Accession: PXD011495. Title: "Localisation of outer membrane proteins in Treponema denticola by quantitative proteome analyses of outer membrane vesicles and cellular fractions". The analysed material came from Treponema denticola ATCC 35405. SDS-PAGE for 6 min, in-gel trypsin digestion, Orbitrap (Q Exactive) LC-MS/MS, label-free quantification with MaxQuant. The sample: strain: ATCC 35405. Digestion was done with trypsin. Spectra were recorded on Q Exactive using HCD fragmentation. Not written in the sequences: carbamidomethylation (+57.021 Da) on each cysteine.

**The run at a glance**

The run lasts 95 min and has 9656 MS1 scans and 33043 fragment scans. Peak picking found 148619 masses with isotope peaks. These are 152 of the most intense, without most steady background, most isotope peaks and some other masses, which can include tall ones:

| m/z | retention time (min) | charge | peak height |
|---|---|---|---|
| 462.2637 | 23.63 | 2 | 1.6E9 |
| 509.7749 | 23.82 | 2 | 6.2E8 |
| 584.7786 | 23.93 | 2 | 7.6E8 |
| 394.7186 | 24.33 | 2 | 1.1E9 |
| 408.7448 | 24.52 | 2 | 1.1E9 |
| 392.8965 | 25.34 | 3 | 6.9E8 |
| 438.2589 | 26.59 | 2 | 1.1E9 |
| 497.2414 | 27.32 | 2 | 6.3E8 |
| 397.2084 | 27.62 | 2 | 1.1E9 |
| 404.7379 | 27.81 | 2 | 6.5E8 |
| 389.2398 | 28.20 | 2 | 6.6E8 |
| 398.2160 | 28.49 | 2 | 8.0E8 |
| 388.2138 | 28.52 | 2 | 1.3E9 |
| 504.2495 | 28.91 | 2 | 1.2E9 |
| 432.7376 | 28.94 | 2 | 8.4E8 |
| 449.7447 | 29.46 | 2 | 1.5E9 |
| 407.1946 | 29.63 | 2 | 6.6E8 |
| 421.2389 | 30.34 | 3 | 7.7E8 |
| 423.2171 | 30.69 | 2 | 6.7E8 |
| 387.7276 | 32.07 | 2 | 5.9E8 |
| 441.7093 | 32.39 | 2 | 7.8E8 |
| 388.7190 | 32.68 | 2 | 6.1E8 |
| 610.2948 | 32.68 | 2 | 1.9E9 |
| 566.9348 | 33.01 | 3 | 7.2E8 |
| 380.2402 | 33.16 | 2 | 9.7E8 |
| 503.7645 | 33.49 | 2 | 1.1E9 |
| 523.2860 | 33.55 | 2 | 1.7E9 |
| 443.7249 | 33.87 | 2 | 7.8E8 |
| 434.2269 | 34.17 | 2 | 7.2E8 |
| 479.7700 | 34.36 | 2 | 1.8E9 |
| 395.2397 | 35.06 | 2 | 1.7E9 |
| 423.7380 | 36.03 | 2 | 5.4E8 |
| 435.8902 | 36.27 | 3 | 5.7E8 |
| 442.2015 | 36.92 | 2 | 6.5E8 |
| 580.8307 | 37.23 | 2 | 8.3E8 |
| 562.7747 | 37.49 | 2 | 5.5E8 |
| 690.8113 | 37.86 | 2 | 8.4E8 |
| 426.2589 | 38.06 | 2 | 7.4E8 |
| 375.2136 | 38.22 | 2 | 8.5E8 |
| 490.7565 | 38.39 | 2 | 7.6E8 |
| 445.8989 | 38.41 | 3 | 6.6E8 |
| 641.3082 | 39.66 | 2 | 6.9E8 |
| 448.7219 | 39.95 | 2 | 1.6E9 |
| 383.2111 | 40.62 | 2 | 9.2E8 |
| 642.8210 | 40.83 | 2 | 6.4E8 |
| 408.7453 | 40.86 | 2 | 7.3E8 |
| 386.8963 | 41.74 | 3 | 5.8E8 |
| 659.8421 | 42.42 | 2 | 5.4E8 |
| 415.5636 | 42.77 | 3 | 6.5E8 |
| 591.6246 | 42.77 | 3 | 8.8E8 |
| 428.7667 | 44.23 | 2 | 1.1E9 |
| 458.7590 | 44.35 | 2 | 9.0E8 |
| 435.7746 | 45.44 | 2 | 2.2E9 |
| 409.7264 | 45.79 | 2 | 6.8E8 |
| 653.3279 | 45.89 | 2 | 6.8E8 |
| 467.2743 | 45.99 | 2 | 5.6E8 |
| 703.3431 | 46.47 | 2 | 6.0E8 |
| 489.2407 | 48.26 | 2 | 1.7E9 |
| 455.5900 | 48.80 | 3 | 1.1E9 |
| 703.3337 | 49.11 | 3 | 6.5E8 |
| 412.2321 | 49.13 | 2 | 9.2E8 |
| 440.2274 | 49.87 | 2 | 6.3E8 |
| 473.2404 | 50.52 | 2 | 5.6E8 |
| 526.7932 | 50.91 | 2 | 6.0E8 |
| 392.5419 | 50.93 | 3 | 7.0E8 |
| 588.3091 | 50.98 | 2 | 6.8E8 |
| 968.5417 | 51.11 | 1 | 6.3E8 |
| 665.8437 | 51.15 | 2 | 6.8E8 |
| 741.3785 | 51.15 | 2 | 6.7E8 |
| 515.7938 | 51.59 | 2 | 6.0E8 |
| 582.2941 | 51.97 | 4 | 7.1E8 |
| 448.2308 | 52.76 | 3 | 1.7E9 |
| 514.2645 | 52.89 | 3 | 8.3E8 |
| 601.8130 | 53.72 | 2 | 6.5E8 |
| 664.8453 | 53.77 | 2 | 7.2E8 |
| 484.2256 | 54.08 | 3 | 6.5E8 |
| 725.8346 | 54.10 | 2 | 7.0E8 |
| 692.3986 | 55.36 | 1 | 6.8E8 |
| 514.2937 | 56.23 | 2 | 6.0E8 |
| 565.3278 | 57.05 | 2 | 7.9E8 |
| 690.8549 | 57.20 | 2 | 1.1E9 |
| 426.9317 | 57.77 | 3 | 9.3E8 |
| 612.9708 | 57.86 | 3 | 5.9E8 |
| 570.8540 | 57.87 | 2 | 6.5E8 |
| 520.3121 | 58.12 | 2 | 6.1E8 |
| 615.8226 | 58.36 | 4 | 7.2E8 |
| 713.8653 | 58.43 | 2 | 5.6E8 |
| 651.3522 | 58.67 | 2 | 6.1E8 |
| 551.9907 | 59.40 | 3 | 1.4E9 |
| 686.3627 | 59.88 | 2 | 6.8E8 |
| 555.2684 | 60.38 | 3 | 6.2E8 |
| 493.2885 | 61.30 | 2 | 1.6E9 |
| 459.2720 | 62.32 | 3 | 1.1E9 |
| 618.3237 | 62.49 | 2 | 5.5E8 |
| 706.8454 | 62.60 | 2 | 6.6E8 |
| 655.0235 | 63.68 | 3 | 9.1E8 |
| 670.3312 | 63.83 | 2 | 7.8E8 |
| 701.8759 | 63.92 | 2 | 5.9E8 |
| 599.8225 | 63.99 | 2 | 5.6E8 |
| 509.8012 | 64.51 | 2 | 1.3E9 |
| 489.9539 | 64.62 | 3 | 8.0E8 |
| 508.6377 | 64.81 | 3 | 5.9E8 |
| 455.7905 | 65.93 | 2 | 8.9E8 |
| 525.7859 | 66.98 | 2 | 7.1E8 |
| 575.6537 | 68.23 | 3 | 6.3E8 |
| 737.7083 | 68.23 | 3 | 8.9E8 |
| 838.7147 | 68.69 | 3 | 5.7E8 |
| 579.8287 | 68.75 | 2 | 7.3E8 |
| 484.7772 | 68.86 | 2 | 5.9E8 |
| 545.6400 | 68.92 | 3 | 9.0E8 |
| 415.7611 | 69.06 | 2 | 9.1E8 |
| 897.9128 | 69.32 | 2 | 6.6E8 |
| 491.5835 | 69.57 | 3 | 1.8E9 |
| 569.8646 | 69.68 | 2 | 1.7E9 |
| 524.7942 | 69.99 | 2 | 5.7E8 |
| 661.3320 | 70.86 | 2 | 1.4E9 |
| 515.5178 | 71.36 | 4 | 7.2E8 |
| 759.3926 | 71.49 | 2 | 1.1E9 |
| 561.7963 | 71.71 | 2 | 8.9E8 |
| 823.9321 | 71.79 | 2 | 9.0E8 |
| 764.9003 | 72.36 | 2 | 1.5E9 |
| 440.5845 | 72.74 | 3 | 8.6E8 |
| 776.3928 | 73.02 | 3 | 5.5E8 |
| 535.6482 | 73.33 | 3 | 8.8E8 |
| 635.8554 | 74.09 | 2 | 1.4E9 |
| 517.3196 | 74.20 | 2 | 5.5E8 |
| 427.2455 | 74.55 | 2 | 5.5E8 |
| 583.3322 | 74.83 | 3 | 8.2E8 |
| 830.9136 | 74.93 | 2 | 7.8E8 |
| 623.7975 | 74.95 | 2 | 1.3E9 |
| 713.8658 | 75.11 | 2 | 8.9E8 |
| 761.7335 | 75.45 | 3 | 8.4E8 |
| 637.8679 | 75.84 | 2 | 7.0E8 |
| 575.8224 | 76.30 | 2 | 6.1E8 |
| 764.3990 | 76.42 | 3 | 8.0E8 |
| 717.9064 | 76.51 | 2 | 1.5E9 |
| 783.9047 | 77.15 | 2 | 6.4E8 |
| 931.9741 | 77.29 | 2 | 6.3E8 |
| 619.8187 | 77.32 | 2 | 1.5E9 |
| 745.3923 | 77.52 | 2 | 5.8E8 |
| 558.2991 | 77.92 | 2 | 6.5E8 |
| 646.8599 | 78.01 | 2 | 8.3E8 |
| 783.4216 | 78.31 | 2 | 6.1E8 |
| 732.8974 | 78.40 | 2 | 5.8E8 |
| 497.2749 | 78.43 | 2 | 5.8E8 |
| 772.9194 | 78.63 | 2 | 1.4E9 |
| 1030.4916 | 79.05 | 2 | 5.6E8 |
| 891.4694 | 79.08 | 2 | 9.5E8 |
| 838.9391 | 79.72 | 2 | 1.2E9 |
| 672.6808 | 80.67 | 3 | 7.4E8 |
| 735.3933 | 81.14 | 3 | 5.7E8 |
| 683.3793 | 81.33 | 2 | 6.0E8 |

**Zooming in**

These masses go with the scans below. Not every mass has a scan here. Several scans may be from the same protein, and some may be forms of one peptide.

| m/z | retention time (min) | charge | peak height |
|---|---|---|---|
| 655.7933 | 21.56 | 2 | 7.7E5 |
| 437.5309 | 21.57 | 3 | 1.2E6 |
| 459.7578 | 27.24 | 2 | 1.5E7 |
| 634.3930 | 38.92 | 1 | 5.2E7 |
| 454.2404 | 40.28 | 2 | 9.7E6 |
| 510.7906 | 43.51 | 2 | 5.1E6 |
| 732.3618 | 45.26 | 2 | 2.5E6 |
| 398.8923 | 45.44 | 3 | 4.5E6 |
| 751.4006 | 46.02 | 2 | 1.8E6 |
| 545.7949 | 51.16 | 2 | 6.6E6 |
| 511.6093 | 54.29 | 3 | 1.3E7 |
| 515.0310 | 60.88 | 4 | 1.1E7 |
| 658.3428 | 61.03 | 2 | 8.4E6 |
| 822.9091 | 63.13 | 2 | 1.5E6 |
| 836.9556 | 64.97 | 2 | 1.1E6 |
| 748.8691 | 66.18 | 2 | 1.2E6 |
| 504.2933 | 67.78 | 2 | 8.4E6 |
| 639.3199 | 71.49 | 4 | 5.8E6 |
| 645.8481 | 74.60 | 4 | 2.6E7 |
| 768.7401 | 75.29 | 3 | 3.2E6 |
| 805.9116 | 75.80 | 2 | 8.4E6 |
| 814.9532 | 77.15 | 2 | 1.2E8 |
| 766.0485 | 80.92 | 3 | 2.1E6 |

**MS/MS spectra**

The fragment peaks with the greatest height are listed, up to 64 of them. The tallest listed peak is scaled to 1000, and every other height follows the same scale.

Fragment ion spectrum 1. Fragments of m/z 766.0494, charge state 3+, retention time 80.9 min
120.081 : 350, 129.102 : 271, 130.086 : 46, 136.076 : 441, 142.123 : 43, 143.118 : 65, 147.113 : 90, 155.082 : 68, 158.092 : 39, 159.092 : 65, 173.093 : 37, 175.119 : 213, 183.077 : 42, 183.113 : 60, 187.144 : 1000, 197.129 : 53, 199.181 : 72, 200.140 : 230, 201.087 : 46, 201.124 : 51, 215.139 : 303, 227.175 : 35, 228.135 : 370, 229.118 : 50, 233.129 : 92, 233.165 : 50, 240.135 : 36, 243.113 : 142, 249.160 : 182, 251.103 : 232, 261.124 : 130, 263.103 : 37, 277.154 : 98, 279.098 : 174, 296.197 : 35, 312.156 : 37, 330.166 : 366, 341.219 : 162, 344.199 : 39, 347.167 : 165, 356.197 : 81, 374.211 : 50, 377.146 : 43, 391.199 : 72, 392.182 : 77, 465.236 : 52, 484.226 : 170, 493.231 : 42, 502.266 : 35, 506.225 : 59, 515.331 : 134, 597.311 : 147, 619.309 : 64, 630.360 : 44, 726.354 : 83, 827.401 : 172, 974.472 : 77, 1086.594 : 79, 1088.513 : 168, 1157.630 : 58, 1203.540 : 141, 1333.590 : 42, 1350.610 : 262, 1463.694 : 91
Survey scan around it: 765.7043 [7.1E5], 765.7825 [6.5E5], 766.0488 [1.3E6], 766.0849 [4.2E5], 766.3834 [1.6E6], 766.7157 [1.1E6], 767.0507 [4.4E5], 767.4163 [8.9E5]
Match: TLDYINLIFDNFTELHGDR
ID confidence: very strong
From: Acetyl-coenzyme A carboxylase carboxyl transferase subunit alpha (accA, Q73Q55)
Marked peaks:
| m/z | ion |
|---|---|
| 175.119 | y1 |
| 347.167 | y3 |
| 484.226 | y4 |
| 597.311 | y5 |
| 726.354 | y6 |
| 827.401 | y7 |
| 974.472 | y8 |
| 1088.513 | y9 |
| 1203.540 | y10 |
| 1350.610 | y11 |
| 1463.694 | y12 |
| 215.139 | b2 |
| 330.166 | b3 |
| 493.231 | b4 |
| 158.092 | y1-17 |
| 1333.590 | y11-17 |
| 197.129 | b2-18 |
| 312.156 | b3-18 |
| 187.144 | a2 |
| 465.236 | a4 |
| 199.181 | internal LI-28 |
| 200.140 | internal IN-28 |
| 201.124 | internal LD-28 |
| 227.175 | internal LI |
| 228.135 | internal IN |
| 229.118 | internal LD |
| 249.160 | internal YI-28 |
| 251.103 | internal DY-28 |
| 263.103 | internal FD |
| 277.154 | internal YI |
| 279.098 | internal DY |
| 341.219 | internal INL |
| 377.146 | internal FDN |
| 391.199 | internal YIN |
| 392.182 | internal LDY |
| 506.225 | internal DYIN |
| 120.081 | imm(F) |
| 136.076 | imm(Y) |

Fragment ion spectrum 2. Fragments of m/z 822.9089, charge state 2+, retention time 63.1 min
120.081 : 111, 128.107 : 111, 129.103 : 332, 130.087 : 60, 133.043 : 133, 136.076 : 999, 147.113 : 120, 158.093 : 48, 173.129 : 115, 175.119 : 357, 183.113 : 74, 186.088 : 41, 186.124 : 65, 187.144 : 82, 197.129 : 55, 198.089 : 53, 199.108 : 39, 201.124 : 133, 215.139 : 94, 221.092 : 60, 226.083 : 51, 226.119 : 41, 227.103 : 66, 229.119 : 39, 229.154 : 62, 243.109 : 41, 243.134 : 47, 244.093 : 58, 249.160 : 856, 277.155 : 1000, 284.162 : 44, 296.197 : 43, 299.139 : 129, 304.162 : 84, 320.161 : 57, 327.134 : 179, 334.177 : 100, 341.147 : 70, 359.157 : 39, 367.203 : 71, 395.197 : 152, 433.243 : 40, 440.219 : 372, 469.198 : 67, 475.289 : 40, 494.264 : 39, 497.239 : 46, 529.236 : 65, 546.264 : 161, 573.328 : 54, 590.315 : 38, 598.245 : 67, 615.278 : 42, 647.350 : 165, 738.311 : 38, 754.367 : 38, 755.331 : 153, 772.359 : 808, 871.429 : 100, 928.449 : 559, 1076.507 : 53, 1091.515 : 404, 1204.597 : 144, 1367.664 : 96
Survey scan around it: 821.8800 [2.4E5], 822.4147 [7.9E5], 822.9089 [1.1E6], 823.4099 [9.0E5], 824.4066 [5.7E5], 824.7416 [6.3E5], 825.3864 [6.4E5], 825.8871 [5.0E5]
Match: IYYLYGVPENQER selected as M+1
ID confidence: very strong
From: Sugar 3,4-ketoisomerase QdtA cupin domain-containing protein (TDE_1424, Q73MT3)
Marked peaks:
| m/z | ion |
|---|---|
| 175.119 | y1 |
| 304.162 | y2 |
| 546.264 | y4 |
| 772.359 | y6 |
| 871.429 | y7 |
| 928.449 | y8 |
| 1091.515 | y9 |
| 1204.597 | y10 |
| 1367.664 | y11 |
| 277.155 | b2 |
| 440.219 | b3 |
| 158.093 | y1-17 |
| 529.236 | y4-17 |
| 755.331 | y6-17 |
| 249.160 | a2 |
| 197.129 | internal VP |
| 199.108 | internal PE-28 |
| 221.092 | internal YG |
| 226.083 | internal EN-18 |
| 227.103 | internal PE |
| 243.109 | internal NQ |
| 244.093 | internal EN |
| 299.139 | internal YY-28 |
| 320.161 | internal YGV |
| 327.134 | internal YY |
| 334.177 | internal LYG |
| 341.147 | internal PEN |
| 433.243 | internal LYGV |
| 497.239 | internal YLYG |
| 598.245 | internal PENQE |
| 136.076 | imm(Y) |

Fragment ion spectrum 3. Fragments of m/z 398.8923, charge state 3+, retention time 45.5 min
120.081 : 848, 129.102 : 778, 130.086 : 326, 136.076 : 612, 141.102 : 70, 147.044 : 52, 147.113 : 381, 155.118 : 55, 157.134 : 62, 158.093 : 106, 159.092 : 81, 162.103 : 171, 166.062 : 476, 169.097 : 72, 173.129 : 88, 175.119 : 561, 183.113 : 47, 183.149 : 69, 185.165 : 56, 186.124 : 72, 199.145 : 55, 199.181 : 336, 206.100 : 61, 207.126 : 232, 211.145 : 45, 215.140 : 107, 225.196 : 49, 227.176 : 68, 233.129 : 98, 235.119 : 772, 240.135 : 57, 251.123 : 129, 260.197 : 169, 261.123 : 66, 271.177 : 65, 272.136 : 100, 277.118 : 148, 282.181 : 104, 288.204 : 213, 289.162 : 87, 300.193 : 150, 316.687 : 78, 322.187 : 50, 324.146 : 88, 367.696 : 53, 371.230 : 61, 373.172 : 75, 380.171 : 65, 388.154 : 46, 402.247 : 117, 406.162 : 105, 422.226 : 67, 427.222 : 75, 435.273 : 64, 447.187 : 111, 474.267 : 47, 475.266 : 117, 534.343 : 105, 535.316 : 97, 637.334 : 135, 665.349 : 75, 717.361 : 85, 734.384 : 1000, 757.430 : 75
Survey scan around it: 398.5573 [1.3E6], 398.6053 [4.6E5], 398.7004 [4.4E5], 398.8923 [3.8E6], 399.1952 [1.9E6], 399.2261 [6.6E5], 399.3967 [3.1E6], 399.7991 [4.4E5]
Match: ILPHPYGEIR
ID confidence: very strong
From: Oligopeptide/dipeptide ABC transporter, ATP-binding protein (TDE_0986, Q73P14)
Marked peaks:
| m/z | ion |
|---|---|
| 175.119 | y1 |
| 288.204 | y2 |
| 474.267 | y4 |
| 637.334 | y5 |
| 734.384 | y6 |
| 367.696 | y6^2+ |
| 227.176 | b2 |
| 158.093 | y1-17 |
| 271.177 | y2-17 |
| 717.361 | y6-17 |
| 427.222 | y7-18^2+ |
| 199.181 | a2 |
| 447.187 | internal PYGE |
| 136.076 | imm(Y) |

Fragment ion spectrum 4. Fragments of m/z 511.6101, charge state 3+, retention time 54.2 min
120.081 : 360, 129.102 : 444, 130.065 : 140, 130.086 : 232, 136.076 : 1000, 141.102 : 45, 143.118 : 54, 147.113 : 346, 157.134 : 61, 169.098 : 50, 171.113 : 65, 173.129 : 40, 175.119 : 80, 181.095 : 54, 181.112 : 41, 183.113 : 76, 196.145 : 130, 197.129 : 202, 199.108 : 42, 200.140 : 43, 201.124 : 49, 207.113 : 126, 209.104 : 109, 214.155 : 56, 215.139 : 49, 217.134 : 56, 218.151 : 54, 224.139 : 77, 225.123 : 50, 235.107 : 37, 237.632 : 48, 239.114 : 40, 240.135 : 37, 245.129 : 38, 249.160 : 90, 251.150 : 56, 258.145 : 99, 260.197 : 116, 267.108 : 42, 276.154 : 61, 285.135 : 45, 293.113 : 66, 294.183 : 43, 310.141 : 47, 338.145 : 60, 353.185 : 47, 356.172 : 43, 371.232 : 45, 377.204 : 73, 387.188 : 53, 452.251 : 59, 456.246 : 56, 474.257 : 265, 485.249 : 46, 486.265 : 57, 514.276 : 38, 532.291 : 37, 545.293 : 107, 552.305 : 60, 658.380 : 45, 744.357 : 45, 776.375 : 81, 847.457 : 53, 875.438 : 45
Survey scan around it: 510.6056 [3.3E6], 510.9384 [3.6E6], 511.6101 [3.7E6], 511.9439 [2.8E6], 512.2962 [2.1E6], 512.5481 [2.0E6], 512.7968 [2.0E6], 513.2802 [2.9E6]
Match: YIAHFSGVIAPTEK
ID confidence: very strong
From: Glycosyl transferase, group 1 family protein (TDE_2034, Q73L31)
Marked peaks:
| m/z | ion |
|---|---|
| 147.113 | y1 |
| 276.154 | y2 |
| 377.204 | y3 |
| 474.257 | y4 |
| 237.632 | y4^2+ |
| 545.293 | y5 |
| 658.380 | y6 |
| 485.249 | b4 |
| 776.375 | b7 |
| 875.438 | b8 |
| 129.102 | y1-18 |
| 130.086 | y1-17 |
| 258.145 | y2-18 |
| 456.246 | y4-18 |
| 249.160 | a2 |
| 141.102 | internal AP-28 |
| 169.098 | internal AP |
| 171.113 | internal PT-28 |
| 199.108 | internal PT |
| 207.113 | internal FS-28 |
| 209.104 | internal AH |
| 235.107 | internal FS |
| 285.135 | internal HF |
| 356.172 | internal AHF |
| 120.081 | imm(F) |
| 136.076 | imm(Y) |

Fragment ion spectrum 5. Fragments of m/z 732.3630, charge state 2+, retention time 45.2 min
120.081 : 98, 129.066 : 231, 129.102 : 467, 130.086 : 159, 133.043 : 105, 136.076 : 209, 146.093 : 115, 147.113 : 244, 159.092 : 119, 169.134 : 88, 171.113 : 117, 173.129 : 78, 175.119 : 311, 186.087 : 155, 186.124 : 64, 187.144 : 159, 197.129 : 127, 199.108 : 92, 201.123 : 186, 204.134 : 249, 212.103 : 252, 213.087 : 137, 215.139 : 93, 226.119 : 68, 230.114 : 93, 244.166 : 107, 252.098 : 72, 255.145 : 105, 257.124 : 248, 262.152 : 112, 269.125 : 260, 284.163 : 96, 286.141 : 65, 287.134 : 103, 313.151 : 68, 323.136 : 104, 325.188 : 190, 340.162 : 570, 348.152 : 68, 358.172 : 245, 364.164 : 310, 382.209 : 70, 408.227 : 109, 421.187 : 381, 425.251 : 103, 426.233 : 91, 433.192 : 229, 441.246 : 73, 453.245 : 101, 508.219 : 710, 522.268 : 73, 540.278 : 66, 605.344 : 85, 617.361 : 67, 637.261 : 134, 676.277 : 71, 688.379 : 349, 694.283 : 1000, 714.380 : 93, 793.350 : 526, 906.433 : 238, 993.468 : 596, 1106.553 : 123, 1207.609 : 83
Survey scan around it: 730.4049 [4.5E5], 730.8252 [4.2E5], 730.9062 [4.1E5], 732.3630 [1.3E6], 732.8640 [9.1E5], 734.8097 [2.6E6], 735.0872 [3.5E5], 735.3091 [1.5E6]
Match: AGQTISLVGESGCGK
ID confidence: very strong
From: Oligopeptide/dipeptide ABC transporter, ATP-binding protein (TDE_0986, Q73P14)
Marked peaks:
| m/z | ion |
|---|---|
| 147.113 | y1 |
| 204.134 | y2 |
| 364.164 | y3 |
| 421.187 | y4 |
| 508.219 | y5 |
| 637.261 | y6 |
| 694.283 | y7 |
| 793.350 | y8 |
| 906.433 | y9 |
| 993.468 | y10 |
| 1106.553 | y11 |
| 1207.609 | y12 |
| 129.066 | b2 |
| 257.124 | b3 |
| 358.172 | b4 |
| 129.102 | y1-18 |
| 130.086 | y1-17 |
| 186.124 | y2-18 |
| 676.277 | y7-18 |
| 340.162 | b4-18 |
| 453.245 | b5-18 |
| 540.278 | b6-18 |
| 173.129 | internal IS-28 |
| 186.087 | internal GQ |
| 187.144 | internal TI-28 |
| 197.129 | internal TI-18 |
| 201.123 | internal IS |
| 212.103 | internal QT-18 |
| 215.139 | internal TI |
| 230.114 | internal QT |
| 269.125 | internal GQT-18 |
| 286.141 | internal VGE |
| 287.134 | internal GQT |
| 133.043 | imm(C(cam)) |

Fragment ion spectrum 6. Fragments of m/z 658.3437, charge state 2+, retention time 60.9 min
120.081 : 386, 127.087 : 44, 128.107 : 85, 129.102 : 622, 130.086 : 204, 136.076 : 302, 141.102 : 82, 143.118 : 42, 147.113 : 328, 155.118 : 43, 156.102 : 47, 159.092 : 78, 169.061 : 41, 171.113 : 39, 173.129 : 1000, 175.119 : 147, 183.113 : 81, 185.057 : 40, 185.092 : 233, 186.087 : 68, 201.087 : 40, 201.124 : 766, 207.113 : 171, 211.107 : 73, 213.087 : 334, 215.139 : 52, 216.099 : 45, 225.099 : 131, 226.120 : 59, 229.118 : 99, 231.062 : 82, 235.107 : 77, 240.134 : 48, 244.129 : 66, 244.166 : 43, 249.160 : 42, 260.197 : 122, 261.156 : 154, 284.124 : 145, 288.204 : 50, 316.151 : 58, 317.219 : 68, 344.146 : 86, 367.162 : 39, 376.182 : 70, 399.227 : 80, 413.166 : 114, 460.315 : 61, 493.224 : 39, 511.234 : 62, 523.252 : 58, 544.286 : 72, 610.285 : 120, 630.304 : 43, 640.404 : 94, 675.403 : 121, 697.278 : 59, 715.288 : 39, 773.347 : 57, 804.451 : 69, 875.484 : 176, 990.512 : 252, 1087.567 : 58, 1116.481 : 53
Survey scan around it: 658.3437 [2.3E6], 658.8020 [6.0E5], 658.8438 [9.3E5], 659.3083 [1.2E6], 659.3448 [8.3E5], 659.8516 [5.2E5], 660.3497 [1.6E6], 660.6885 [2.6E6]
Match: DIPDAETNSLLK
ID confidence: very strong
From: Glycosyl transferase, group 1 family protein (TDE_2034, Q73L31)
Marked peaks:
| m/z | ion |
|---|---|
| 147.113 | y1 |
| 260.197 | y2 |
| 460.315 | y4 |
| 675.403 | y6 |
| 804.451 | y7 |
| 875.484 | y8 |
| 990.512 | y9 |
| 1087.567 | y10 |
| 544.286 | y10^2+ |
| 229.118 | b2 |
| 129.102 | y1-18 |
| 130.086 | y1-17 |
| 211.107 | b2-18 |
| 201.124 | a2 |
| 284.124 | internal PDA |
| 413.166 | internal PDAE |

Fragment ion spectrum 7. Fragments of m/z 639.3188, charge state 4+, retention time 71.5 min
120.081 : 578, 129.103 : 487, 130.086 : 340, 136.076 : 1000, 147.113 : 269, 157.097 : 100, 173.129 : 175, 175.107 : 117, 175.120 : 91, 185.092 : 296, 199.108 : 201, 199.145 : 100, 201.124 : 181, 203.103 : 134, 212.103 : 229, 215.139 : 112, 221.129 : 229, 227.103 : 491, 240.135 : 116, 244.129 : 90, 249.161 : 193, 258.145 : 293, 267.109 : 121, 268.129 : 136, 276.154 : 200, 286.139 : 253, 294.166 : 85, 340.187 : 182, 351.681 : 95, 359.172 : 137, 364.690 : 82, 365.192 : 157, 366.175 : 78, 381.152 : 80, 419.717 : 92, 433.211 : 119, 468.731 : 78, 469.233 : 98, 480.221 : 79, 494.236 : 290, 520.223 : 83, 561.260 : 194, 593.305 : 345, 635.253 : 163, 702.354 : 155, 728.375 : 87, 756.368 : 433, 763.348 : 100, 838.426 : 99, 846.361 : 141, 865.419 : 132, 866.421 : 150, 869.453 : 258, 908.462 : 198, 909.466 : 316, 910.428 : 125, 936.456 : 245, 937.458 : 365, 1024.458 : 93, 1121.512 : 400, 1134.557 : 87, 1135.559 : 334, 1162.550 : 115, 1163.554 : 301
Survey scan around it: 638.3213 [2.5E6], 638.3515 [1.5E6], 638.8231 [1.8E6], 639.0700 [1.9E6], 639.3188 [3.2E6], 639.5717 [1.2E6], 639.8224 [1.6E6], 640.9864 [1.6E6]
Match: LNHEVYIITTTFPNFKDEDEK selected as M+1
ID confidence: very strong
From: Glycosyl transferase, group 1 family protein (TDE_2034, Q73L31)
Marked peaks:
| m/z | ion |
|---|---|
| 147.113 | y1 |
| 276.154 | y2 |
| 520.223 | y4 |
| 635.253 | y5 |
| 763.348 | y6 |
| 1024.458 | y8 |
| 1121.512 | y9 |
| 561.260 | y9^2+ |
| 365.192 | b3 |
| 494.236 | b4 |
| 593.305 | b5 |
| 756.368 | b6 |
| 869.453 | b7 |
| 129.103 | y1-18 |
| 130.086 | y1-17 |
| 258.145 | y2-18 |
| 728.375 | a6 |
| 175.107 | internal TT-28 |
| 185.092 | internal TT-18 |
| 203.103 | internal TT |
| 212.103 | internal PN |
| 215.139 | internal IT |
| 244.129 | internal KD |
| 267.109 | internal HE |
| 359.172 | internal FPN |
| 366.175 | internal HEV |
| 381.152 | internal NHE |
| 480.221 | internal NHEV |
| 120.081 | imm(F) |
| 136.076 | imm(Y) |

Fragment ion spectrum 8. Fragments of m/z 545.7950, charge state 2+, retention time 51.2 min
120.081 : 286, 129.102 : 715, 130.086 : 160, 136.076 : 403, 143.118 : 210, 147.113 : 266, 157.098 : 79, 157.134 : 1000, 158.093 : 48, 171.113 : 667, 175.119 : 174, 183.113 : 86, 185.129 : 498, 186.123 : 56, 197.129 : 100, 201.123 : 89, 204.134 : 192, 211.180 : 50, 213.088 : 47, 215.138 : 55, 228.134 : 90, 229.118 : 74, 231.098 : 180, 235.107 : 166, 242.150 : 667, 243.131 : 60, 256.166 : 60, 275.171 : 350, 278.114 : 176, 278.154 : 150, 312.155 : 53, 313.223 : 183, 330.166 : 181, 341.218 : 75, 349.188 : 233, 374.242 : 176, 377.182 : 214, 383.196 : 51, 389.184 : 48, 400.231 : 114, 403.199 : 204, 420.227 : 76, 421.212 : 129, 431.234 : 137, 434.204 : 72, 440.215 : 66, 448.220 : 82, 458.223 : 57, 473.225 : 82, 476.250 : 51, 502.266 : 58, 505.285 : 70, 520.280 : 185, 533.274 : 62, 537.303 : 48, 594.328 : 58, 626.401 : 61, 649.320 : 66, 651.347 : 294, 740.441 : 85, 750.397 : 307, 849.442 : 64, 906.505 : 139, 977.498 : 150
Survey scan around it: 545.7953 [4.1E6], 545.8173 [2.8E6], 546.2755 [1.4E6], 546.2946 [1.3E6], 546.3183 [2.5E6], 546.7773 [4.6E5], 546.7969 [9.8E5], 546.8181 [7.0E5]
Match: unidentified
Some peaks fit a peptide that may have been co-isolated: AIGVVGGYVAGK [z=2] - y1 147.113, b2 185.129, y2 204.134, b3 242.150, y3 275.171, b4 341.218, y4 374.242, y5 537.303, y6 594.328, y7 651.347, y10 906.505

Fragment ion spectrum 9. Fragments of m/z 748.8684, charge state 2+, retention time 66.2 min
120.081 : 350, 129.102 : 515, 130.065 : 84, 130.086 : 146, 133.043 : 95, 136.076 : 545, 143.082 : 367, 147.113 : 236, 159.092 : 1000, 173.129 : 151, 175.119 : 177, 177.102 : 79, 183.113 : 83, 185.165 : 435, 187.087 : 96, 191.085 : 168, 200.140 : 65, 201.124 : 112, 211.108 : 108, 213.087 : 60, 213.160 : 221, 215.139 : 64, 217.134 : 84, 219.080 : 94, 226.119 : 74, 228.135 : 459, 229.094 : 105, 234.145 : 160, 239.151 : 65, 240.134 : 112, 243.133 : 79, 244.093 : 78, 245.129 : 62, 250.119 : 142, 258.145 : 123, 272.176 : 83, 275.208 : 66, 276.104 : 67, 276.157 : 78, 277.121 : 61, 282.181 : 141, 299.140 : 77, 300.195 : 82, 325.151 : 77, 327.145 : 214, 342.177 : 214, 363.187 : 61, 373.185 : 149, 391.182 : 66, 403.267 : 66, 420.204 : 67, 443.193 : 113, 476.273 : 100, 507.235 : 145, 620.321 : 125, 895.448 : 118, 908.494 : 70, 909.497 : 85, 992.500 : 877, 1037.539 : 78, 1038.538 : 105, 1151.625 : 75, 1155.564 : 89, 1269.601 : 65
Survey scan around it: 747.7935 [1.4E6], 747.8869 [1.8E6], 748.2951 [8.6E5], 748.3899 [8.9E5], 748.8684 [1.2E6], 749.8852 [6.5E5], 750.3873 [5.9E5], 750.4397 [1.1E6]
Match: LNNYPFQLSGGMR
ID confidence: very strong
From: Oligopeptide/dipeptide ABC transporter, ATP-binding protein (TDE_0986, Q73P14)
Marked peaks:
| m/z | ion |
|---|---|
| 175.119 | y1 |
| 420.204 | y4 |
| 507.235 | y5 |
| 620.321 | y6 |
| 895.448 | y8 |
| 992.500 | y9 |
| 1155.564 | y10 |
| 1269.601 | y11 |
| 228.135 | b2 |
| 342.177 | b3 |
| 211.108 | b2-17 |
| 325.151 | b3-17 |
| 200.140 | a2 |
| 240.134 | internal LSG-18 |
| 258.145 | internal LSG |
| 373.185 | internal PFQ |
| 120.081 | imm(F) |
| 136.076 | imm(Y) |

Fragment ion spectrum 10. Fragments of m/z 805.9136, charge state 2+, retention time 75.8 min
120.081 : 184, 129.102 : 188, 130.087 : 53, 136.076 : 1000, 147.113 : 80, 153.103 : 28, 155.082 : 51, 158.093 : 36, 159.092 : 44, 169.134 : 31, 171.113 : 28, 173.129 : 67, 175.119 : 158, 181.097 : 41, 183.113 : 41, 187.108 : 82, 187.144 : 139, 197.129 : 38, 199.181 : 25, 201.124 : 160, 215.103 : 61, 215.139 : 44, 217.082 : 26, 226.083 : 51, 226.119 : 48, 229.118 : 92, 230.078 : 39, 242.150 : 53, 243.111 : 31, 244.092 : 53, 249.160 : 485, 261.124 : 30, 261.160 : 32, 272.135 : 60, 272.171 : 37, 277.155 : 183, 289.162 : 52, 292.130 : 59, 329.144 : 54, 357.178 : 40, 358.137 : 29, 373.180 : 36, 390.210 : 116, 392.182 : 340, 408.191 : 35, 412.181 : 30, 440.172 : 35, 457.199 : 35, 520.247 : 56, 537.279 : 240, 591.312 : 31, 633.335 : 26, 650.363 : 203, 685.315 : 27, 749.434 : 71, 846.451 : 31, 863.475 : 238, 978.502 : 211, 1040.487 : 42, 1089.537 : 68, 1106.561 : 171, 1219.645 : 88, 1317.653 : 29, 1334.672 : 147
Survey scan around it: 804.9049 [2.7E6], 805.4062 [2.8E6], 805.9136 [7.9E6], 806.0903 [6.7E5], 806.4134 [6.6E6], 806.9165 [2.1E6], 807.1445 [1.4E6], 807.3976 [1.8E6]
Match: YLDLQDNVIFTNR
ID confidence: very strong
From: Glycosyl transferase, group 1 family protein (TDE_2034, Q73L31)
Marked peaks:
| m/z | ion |
|---|---|
| 175.119 | y1 |
| 289.162 | y2 |
| 390.210 | y3 |
| 537.279 | y4 |
| 650.363 | y5 |
| 749.434 | y6 |
| 863.475 | y7 |
| 978.502 | y8 |
| 1106.561 | y9 |
| 1219.645 | y10 |
| 1334.672 | y11 |
| 277.155 | b2 |
| 392.182 | b3 |
| 158.093 | y1-17 |
| 272.135 | y2-17 |
| 373.180 | y3-17 |
| 520.247 | y4-17 |
| 846.451 | y7-17 |
| 1089.537 | y9-17 |
| 1317.653 | y11-17 |
| 249.160 | a2 |
| 201.124 | internal LD-28 |
| 229.118 | internal LD |
| 230.078 | internal DN |
| 242.150 | internal LQ |
| 244.092 | internal QD |
| 261.160 | internal IF |
| 329.144 | internal DNV |
| 357.178 | internal DLQ |
| 358.137 | internal QDN |
| 120.081 | imm(F) |
| 136.076 | imm(Y) |

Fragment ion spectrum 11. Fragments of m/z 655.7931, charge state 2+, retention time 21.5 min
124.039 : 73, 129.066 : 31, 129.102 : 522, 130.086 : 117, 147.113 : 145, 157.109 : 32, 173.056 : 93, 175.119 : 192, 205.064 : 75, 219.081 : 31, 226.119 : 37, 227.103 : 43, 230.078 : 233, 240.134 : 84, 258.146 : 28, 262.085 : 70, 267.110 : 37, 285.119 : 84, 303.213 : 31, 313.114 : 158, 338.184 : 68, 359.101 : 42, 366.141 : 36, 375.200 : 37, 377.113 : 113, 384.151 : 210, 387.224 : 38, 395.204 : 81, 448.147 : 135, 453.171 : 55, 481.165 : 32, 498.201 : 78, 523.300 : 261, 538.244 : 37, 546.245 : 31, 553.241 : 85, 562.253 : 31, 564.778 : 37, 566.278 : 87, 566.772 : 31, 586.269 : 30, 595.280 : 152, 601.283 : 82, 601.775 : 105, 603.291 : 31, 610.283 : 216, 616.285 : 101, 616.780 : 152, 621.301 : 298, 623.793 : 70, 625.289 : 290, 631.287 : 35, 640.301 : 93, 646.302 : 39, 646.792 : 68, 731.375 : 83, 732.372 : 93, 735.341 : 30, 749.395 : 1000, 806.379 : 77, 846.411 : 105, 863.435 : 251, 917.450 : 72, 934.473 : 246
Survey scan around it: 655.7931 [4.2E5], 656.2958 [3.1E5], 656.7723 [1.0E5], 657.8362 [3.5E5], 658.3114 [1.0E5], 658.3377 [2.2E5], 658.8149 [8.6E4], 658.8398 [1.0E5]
Match: N(+0.98)GGM(+15.99)ANPEGYRK
ID confidence: very strong
From: Acetyl-coenzyme A carboxylase carboxyl transferase subunit alpha (accA, Q73Q55)
Marked peaks:
| m/z | ion |
|---|---|
| 147.113 | y1 |
| 303.213 | y2 |
| 523.300 | y4 |
| 749.395 | y6 |
| 375.200 | y6^2+ |
| 863.435 | y7 |
| 934.473 | y8 |
| 173.056 | b2 |
| 230.078 | b3 |
| 377.113 | b4 |
| 448.147 | b5 |
| 129.102 | y1-18 |
| 130.086 | y1-17 |
| 731.375 | y6-18 |
| 732.372 | y6-17 |
| 846.411 | y7-17 |
| 917.450 | y8-17 |
| 313.114 | b4-64 |
| 359.101 | b4-18 |
| 384.151 | b5-64 |
| 623.793 | p-64^2+ |
| 646.792 | p-18^2+ |
| 205.064 | internal GM(+15.99) |
| 219.081 | internal M(+15.99)A |
| 227.103 | internal PE |
| 262.085 | internal GGM(+15.99) |
| 603.291 | internal PEGYR |

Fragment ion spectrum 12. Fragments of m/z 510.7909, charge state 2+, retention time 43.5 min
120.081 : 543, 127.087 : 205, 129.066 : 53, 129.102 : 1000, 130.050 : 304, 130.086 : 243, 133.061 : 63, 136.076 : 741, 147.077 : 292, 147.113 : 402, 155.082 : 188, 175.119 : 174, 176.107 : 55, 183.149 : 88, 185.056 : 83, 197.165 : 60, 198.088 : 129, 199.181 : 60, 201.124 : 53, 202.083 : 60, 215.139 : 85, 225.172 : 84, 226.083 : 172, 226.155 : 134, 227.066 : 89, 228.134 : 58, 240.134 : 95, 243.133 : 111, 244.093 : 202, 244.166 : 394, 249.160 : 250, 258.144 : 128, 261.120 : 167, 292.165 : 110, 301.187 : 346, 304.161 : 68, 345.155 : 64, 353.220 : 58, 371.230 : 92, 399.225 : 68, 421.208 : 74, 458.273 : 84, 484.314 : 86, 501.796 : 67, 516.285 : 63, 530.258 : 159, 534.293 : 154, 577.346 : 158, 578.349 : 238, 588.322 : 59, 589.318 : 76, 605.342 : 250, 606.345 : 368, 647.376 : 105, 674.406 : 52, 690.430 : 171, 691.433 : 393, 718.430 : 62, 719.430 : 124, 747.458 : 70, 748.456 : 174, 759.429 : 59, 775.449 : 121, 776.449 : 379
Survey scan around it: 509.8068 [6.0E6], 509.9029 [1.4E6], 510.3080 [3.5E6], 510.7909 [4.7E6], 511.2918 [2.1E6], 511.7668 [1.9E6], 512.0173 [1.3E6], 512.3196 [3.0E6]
Match: IYKELINQ
ID confidence: moderate
From: Glycosyl transferase, group 1 family protein (TDE_2034, Q73L31), if the peptide is right
Marked peaks:
| m/z | ion |
|---|---|
| 147.077 | y1 |
| 261.120 | y2 |
| 534.293 | b4 |
| 647.376 | b5 |
| 129.066 | y1-18 |
| 130.050 | y1-17 |
| 244.093 | y2-17 |
| 516.285 | b4-18 |
| 249.160 | a2 |
| 353.220 | internal KEL-18 |
| 371.230 | internal KEL |
| 421.208 | internal YKE |
| 484.314 | internal KELI |
| 136.076 | imm(Y) |

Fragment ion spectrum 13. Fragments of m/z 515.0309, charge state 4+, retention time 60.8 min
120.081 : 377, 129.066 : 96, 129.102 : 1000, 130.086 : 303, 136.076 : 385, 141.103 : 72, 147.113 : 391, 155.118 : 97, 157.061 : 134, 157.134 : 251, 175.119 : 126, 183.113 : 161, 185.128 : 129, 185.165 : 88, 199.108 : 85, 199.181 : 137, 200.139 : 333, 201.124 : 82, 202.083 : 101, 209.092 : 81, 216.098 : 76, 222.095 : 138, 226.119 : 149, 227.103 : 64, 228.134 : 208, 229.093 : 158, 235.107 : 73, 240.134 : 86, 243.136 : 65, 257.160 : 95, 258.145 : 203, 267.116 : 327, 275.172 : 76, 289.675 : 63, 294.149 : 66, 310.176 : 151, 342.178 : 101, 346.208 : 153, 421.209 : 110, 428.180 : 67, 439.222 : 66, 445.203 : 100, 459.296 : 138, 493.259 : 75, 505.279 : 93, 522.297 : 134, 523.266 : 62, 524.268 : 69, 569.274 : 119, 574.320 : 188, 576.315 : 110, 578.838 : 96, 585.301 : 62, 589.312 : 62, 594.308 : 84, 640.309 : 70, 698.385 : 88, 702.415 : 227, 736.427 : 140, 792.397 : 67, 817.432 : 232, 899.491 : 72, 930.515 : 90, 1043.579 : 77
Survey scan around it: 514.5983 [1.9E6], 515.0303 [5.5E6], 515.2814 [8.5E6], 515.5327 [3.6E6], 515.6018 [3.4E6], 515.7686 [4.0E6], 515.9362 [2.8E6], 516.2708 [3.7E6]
Match: SNKDQTNLLNNLKDIAQK
ID confidence: very strong
From: Acetyl-coenzyme A carboxylase carboxyl transferase subunit alpha (accA, Q73Q55)
Marked peaks:
| m/z | ion |
|---|---|
| 147.113 | y1 |
| 275.172 | y2 |
| 346.208 | y3 |
| 459.296 | y4 |
| 574.320 | y5 |
| 702.415 | y6 |
| 1043.579 | y9 |
| 522.297 | y9^2+ |
| 578.838 | y10^2+ |
| 202.083 | b2 |
| 445.203 | b4 |
| 129.102 | y1-18 |
| 130.086 | y1-17 |
| 257.160 | y2-18 |
| 258.145 | y2-17 |
| 428.180 | b4-17 |
| 342.178 | internal LNN |

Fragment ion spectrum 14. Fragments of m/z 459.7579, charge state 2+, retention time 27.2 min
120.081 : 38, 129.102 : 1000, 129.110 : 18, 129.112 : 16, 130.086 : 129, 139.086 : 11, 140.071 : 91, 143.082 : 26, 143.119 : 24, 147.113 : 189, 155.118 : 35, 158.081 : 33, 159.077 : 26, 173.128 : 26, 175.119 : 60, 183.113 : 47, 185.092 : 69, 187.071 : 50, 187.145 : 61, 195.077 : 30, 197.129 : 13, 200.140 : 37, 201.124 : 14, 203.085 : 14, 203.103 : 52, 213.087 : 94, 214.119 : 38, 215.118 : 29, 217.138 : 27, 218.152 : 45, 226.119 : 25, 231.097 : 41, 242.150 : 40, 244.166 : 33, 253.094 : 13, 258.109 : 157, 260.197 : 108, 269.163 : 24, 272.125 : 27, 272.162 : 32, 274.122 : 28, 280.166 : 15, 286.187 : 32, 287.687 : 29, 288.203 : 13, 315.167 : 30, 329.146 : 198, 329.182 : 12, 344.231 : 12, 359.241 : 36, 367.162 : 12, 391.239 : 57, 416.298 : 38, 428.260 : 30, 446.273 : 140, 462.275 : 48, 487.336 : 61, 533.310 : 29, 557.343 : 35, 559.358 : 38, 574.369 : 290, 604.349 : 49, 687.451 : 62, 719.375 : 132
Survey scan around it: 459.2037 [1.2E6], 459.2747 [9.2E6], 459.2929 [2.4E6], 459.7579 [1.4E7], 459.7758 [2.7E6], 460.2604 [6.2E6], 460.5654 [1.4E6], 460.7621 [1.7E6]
Match: AKDAAAMLK
ID confidence: very strong
From: Acetyl-coenzyme A carboxylase carboxyl transferase subunit alpha (accA, Q73Q55)
Marked peaks:
| m/z | ion |
|---|---|
| 147.113 | y1 |
| 260.197 | y2 |
| 391.239 | y3 |
| 462.275 | y4 |
| 533.310 | y5 |
| 604.349 | y6 |
| 719.375 | y7 |
| 200.140 | b2 |
| 315.167 | b3 |
| 129.102 | y1-18 |
| 130.086 | y1-17 |
| 183.113 | b2-17 |
| 185.092 | b4-17^2+ |
| 214.119 | internal AAA |
| 258.109 | internal DAA |
| 274.122 | internal AAM |
| 329.146 | internal DAAA |
Probable second peptide in the scan: ETISALRK [z=2] - b2 231.097, y3 416.298, y4 487.336, y5 574.369, y6 687.451

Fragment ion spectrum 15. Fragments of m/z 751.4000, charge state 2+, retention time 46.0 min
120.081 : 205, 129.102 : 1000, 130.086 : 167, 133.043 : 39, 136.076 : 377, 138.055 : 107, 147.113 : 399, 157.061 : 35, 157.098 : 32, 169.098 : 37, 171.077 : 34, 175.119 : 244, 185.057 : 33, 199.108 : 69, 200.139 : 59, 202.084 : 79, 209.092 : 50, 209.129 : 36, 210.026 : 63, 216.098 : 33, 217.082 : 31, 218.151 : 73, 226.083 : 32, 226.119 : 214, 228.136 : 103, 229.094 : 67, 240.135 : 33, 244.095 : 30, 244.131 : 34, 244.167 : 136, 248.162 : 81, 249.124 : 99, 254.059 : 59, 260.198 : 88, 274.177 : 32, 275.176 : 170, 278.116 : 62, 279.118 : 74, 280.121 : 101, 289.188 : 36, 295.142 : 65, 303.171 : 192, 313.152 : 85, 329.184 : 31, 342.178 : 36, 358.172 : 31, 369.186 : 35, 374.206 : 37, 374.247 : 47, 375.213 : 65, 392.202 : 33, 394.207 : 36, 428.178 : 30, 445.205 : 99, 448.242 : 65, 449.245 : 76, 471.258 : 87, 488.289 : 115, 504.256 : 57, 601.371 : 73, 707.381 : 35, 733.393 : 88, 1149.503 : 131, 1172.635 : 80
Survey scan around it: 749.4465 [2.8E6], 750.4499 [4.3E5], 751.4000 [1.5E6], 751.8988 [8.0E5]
Relative to scan 13, this peptide measures about 555.31 Da lighter. Recurring here: scan 13's b2, b4 and y1.
Match: SNKDQTNLLNNLK
ID confidence: very strong
From: Acetyl-coenzyme A carboxylase carboxyl transferase subunit alpha (accA, Q73Q55)
Marked peaks:
| m/z | ion |
|---|---|
| 147.113 | y1 |
| 260.198 | y2 |
| 374.247 | y3 |
| 488.289 | y4 |
| 601.371 | y5 |
| 1172.635 | y10 |
| 202.084 | b2 |
| 445.205 | b4 |
| 129.102 | y1-18 |
| 130.086 | y1-17 |
| 471.258 | y4-17 |
| 185.057 | b2-17 |
| 313.152 | b3-17 |
| 428.178 | b4-17 |
| 329.184 | internal TNL |
| 342.178 | internal LNN |
| 358.172 | internal NKD |

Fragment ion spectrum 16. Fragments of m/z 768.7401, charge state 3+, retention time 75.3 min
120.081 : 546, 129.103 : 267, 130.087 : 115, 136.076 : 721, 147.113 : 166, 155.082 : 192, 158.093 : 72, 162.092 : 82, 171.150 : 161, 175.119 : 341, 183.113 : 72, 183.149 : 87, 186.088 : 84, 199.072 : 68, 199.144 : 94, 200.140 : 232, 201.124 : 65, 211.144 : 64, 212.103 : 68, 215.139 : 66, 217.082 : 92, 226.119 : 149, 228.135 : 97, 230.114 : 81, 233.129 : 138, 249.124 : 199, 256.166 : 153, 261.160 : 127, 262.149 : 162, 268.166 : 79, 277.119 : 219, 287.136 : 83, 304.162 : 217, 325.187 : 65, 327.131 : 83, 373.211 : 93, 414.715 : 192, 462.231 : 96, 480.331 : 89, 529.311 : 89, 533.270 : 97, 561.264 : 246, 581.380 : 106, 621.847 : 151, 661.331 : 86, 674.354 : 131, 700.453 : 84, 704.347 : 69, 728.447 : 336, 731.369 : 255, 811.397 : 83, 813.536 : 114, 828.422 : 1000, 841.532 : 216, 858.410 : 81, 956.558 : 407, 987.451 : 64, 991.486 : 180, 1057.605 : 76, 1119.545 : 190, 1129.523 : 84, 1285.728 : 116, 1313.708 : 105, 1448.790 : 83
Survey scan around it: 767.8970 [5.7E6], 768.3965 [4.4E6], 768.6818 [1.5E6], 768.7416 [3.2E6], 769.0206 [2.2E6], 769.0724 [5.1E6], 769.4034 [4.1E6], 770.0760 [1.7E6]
Match: RPIITFIDTQGAYPGLGAEER
ID confidence: very strong
From: Acetyl-coenzyme A carboxylase carboxyl transferase subunit alpha (accA, Q73Q55)
Marked peaks:
| m/z | ion |
|---|---|
| 175.119 | y1 |
| 304.162 | y2 |
| 561.264 | y5 |
| 674.354 | y6 |
| 731.369 | y7 |
| 828.422 | y8 |
| 414.715 | y8^2+ |
| 991.486 | y9 |
| 1119.545 | y11 |
| 480.331 | b4 |
| 581.380 | b5 |
| 728.447 | b6 |
| 841.532 | b7 |
| 956.558 | b8 |
| 1057.605 | b9 |
| 529.311 | b9^2+ |
| 621.847 | b11^2+ |
| 158.093 | y1-17 |
| 287.136 | y2-17 |
| 811.397 | y8-17 |
| 700.453 | a6 |
| 813.536 | a7 |
| 155.082 | internal PG |
| 183.149 | internal PI-28 |
| 186.088 | internal QG |
| 199.072 | internal DT-18 |
| 211.144 | internal PI |
| 212.103 | internal TQ-18 |
| 215.139 | internal IT |
| 217.082 | internal DT |
| 228.135 | internal GLG |
| 230.114 | internal TQ |
| 249.124 | internal TF |
| 261.160 | internal FI |
| 268.166 | internal PGL |
| 325.187 | internal PGLG |
| 120.081 | imm(F) |
| 136.076 | imm(Y) |

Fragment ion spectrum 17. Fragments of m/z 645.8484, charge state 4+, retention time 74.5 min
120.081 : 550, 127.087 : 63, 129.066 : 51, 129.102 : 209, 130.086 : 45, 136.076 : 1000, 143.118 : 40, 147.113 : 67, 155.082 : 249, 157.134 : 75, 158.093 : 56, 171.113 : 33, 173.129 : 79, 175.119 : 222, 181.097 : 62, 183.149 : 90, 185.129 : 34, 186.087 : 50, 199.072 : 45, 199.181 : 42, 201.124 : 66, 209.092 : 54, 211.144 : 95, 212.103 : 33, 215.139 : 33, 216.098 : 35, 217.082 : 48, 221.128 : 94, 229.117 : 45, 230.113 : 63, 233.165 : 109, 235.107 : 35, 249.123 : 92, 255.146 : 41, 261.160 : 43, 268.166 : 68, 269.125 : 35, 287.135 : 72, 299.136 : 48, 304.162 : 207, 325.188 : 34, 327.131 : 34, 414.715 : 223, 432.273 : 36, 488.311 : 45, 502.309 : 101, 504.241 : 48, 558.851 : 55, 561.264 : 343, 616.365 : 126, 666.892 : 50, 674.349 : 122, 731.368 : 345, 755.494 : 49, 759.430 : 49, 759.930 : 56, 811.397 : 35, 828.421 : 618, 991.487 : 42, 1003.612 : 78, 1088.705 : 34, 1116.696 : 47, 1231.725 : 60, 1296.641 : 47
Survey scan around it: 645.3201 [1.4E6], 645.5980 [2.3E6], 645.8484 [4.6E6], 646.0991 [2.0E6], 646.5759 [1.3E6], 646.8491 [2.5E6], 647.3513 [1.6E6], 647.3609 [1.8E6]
Match: FKRPIITFIDTQGAYPGLGAEER selected as M+1
ID confidence: very strong
From: Acetyl-coenzyme A carboxylase carboxyl transferase subunit alpha (accA, Q73Q55)
Marked peaks:
| m/z | ion |
|---|---|
| 175.119 | y1 |
| 304.162 | y2 |
| 504.241 | y4 |
| 561.264 | y5 |
| 674.349 | y6 |
| 731.368 | y7 |
| 828.421 | y8 |
| 414.715 | y8^2+ |
| 991.487 | y9 |
| 432.273 | b3 |
| 755.494 | b6 |
| 1003.612 | b8 |
| 502.309 | b8^2+ |
| 1116.696 | b9 |
| 558.851 | b9^2+ |
| 1231.725 | b10 |
| 616.365 | b10^2+ |
| 666.892 | b11^2+ |
| 759.430 | b13^2+ |
| 158.093 | y1-17 |
| 287.135 | y2-17 |
| 811.397 | y8-17 |
| 1088.705 | a9 |
| 127.087 | internal PG-28 |
| 129.066 | internal GA |
| 143.118 | internal GL-28 |
| 155.082 | internal PG |
| 171.113 | internal GL |
| 183.149 | internal PI-28 |
| 186.087 | internal QG |
| 199.072 | internal DT-18 |
| 201.124 | internal ID-28 |
| 211.144 | internal PI |
| 212.103 | internal TQ-18 |
| 215.139 | internal IT |
| 217.082 | internal DT |
| 221.128 | internal TF-28 |
| 229.117 | internal ID |
| 230.113 | internal TQ |
| 233.165 | internal FI-28 |
| 235.107 | internal AY |
| 249.123 | internal TF |
| 261.160 | internal FI |
| 268.166 | internal PGL |
| 325.188 | internal PGLG |
| 120.081 | imm(F) |
| 136.076 | imm(Y) |
| 759.930 | b13^2+ isotope |

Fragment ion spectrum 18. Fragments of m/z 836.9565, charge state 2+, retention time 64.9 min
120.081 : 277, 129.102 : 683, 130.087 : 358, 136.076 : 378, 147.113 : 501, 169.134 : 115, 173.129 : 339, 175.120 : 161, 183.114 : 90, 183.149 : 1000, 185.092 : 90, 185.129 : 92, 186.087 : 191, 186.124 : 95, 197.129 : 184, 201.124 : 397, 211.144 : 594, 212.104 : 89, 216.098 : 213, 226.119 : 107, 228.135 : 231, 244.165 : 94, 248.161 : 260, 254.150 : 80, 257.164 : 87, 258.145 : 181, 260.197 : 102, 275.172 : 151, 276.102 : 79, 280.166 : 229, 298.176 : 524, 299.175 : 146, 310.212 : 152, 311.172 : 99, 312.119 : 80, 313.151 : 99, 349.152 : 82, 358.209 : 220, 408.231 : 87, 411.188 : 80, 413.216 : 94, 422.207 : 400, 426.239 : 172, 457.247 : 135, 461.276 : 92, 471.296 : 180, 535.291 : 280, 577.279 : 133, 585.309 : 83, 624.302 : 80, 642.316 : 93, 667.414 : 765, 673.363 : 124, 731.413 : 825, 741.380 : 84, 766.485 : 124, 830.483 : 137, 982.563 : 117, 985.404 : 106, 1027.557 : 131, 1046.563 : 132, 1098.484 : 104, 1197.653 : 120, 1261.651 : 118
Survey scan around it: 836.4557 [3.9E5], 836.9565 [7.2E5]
Match: SLPLSQSEVPVIM(+15.99)QK selected as M+1
ID confidence: very strong
From: FAD-binding protein, putative (TDE_0728, Q73PR8)
Marked peaks:
| m/z | ion |
|---|---|
| 147.113 | y1 |
| 275.172 | y2 |
| 422.207 | y3 |
| 535.291 | y4 |
| 731.413 | y6 |
| 830.483 | y7 |
| 1046.563 | y9 |
| 1261.651 | y11 |
| 201.124 | b2 |
| 298.176 | b3 |
| 129.102 | y1-18 |
| 130.087 | y1-17 |
| 258.145 | y2-17 |
| 358.209 | y3-64 |
| 471.296 | y4-64 |
| 667.414 | y6-64 |
| 766.485 | y7-64 |
| 982.563 | y9-64 |
| 1197.653 | y11-64 |
| 183.114 | b2-18 |
| 280.166 | b3-18 |
| 173.129 | a2 |
| 310.212 | internal PVI |
| 426.239 | internal PLSQ |
| 457.247 | internal PVIM(+15.99) |
| 585.309 | internal PVIM(+15.99)Q |

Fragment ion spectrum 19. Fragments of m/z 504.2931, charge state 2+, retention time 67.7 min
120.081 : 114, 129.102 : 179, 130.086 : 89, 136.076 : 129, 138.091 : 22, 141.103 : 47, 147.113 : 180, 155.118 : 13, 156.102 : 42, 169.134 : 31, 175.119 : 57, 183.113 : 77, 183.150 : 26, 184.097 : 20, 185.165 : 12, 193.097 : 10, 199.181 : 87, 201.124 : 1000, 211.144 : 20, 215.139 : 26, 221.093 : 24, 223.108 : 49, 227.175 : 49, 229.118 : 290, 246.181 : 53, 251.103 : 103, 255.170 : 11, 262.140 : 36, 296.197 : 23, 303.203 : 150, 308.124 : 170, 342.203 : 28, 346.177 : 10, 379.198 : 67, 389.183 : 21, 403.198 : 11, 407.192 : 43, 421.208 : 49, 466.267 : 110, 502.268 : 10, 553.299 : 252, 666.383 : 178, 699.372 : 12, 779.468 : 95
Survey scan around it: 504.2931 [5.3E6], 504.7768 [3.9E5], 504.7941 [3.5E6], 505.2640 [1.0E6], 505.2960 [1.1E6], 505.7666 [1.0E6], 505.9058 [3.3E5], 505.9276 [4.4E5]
Match: DLLISYGVK
ID confidence: very strong
From: Glycosyl transferase, group 1 family protein (TDE_2034, Q73L31)
Marked peaks:
| m/z | ion |
|---|---|
| 147.113 | y1 |
| 246.181 | y2 |
| 303.203 | y3 |
| 466.267 | y4 |
| 553.299 | y5 |
| 666.383 | y6 |
| 779.468 | y7 |
| 229.118 | b2 |
| 342.203 | b3 |
| 129.102 | y1-18 |
| 130.086 | y1-17 |
| 201.124 | a2 |
| 193.097 | internal YG-28 |
| 199.181 | internal LL-28 |
| 221.093 | internal YG |
| 223.108 | internal SY-28 |
| 227.175 | internal LL |
| 251.103 | internal SY |
| 308.124 | internal SYG |
| 407.192 | internal SYGV |
| 421.208 | internal ISYG |
| 136.076 | imm(Y) |

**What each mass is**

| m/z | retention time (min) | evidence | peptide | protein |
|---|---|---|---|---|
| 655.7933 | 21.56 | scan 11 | N(+0.98)GGM(+15.99)ANPEGYRK | accA |
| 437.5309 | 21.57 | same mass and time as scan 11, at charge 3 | N(+0.98)GGM(+15.99)ANPEGYRK | accA |
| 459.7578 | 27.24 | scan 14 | AKDAAAMLK | accA |
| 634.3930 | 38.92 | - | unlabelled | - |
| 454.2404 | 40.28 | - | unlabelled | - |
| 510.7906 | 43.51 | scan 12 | IYKELINQ (uncertain) | Glycosyl transferase, group 1 family protein (Q73L31), if the peptide is right |
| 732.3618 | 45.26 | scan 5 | AGQTISLVGESGCGK | Oligopeptide/dipeptide ABC transporter, ATP-binding protein (Q73P14) |
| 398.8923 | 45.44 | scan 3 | ILPHPYGEIR | Oligopeptide/dipeptide ABC transporter, ATP-binding protein (Q73P14) |
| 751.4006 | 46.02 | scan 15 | SNKDQTNLLNNLK | accA |
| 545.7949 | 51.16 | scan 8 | unlabelled | - |
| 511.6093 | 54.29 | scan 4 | YIAHFSGVIAPTEK | Glycosyl transferase, group 1 family protein (Q73L31) |
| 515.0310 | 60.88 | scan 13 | SNKDQTNLLNNLKDIAQK | accA |
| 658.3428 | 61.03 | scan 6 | DIPDAETNSLLK | Glycosyl transferase, group 1 family protein (Q73L31) |
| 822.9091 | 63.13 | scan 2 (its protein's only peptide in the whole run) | IYYLYGVPENQER selected as M+1 | Sugar 3,4-ketoisomerase QdtA cupin domain-containing protein (Q73MT3) (rests on one peptide) |
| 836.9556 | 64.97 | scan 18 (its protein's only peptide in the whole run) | SLPLSQSEVPVIM(+15.99)QK selected as M+1 | FAD-binding protein, putative (Q73PR8) (rests on one peptide) |
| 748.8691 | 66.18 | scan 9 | LNNYPFQLSGGMR | Oligopeptide/dipeptide ABC transporter, ATP-binding protein (Q73P14) |
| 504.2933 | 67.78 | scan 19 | DLLISYGVK | Glycosyl transferase, group 1 family protein (Q73L31) |
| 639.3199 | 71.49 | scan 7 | LNHEVYIITTTFPNFKDEDEK selected as M+1 | Glycosyl transferase, group 1 family protein (Q73L31) |
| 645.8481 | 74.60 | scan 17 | FKRPIITFIDTQGAYPGLGAEER selected as M+1 | accA |
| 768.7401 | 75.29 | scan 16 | RPIITFIDTQGAYPGLGAEER | accA |
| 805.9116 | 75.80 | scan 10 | YLDLQDNVIFTNR | Glycosyl transferase, group 1 family protein (Q73L31) |
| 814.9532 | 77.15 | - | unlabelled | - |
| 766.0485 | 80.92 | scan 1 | TLDYINLIFDNFTELHGDR | accA |

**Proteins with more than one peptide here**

- Scans 1, 11, 13, 14, 15, 16 and 17: 7 peptides of Acetyl-coenzyme A carboxylase carboxyl transferase subunit alpha (accA, Q73Q55). These scans cover residues 2-19, 59-77, 115-126, 137-159 and 228-236 of its 305 residues.
- Scans 3, 5 and 9: 3 peptides of Oligopeptide/dipeptide ABC transporter, ATP-binding protein (TDE_0986, Q73P14). These scans cover residues 34-48, 58-67 and 151-163 of its 326 residues.
- Scans 4, 6, 7, 10 and 19: 5 peptides of Glycosyl transferase, group 1 family protein (TDE_2034, Q73L31). These scans cover residues 31-51, 147-160, 163-171, 189-200 and 260-272 of its 385 residues. Scan 12 may belong here too.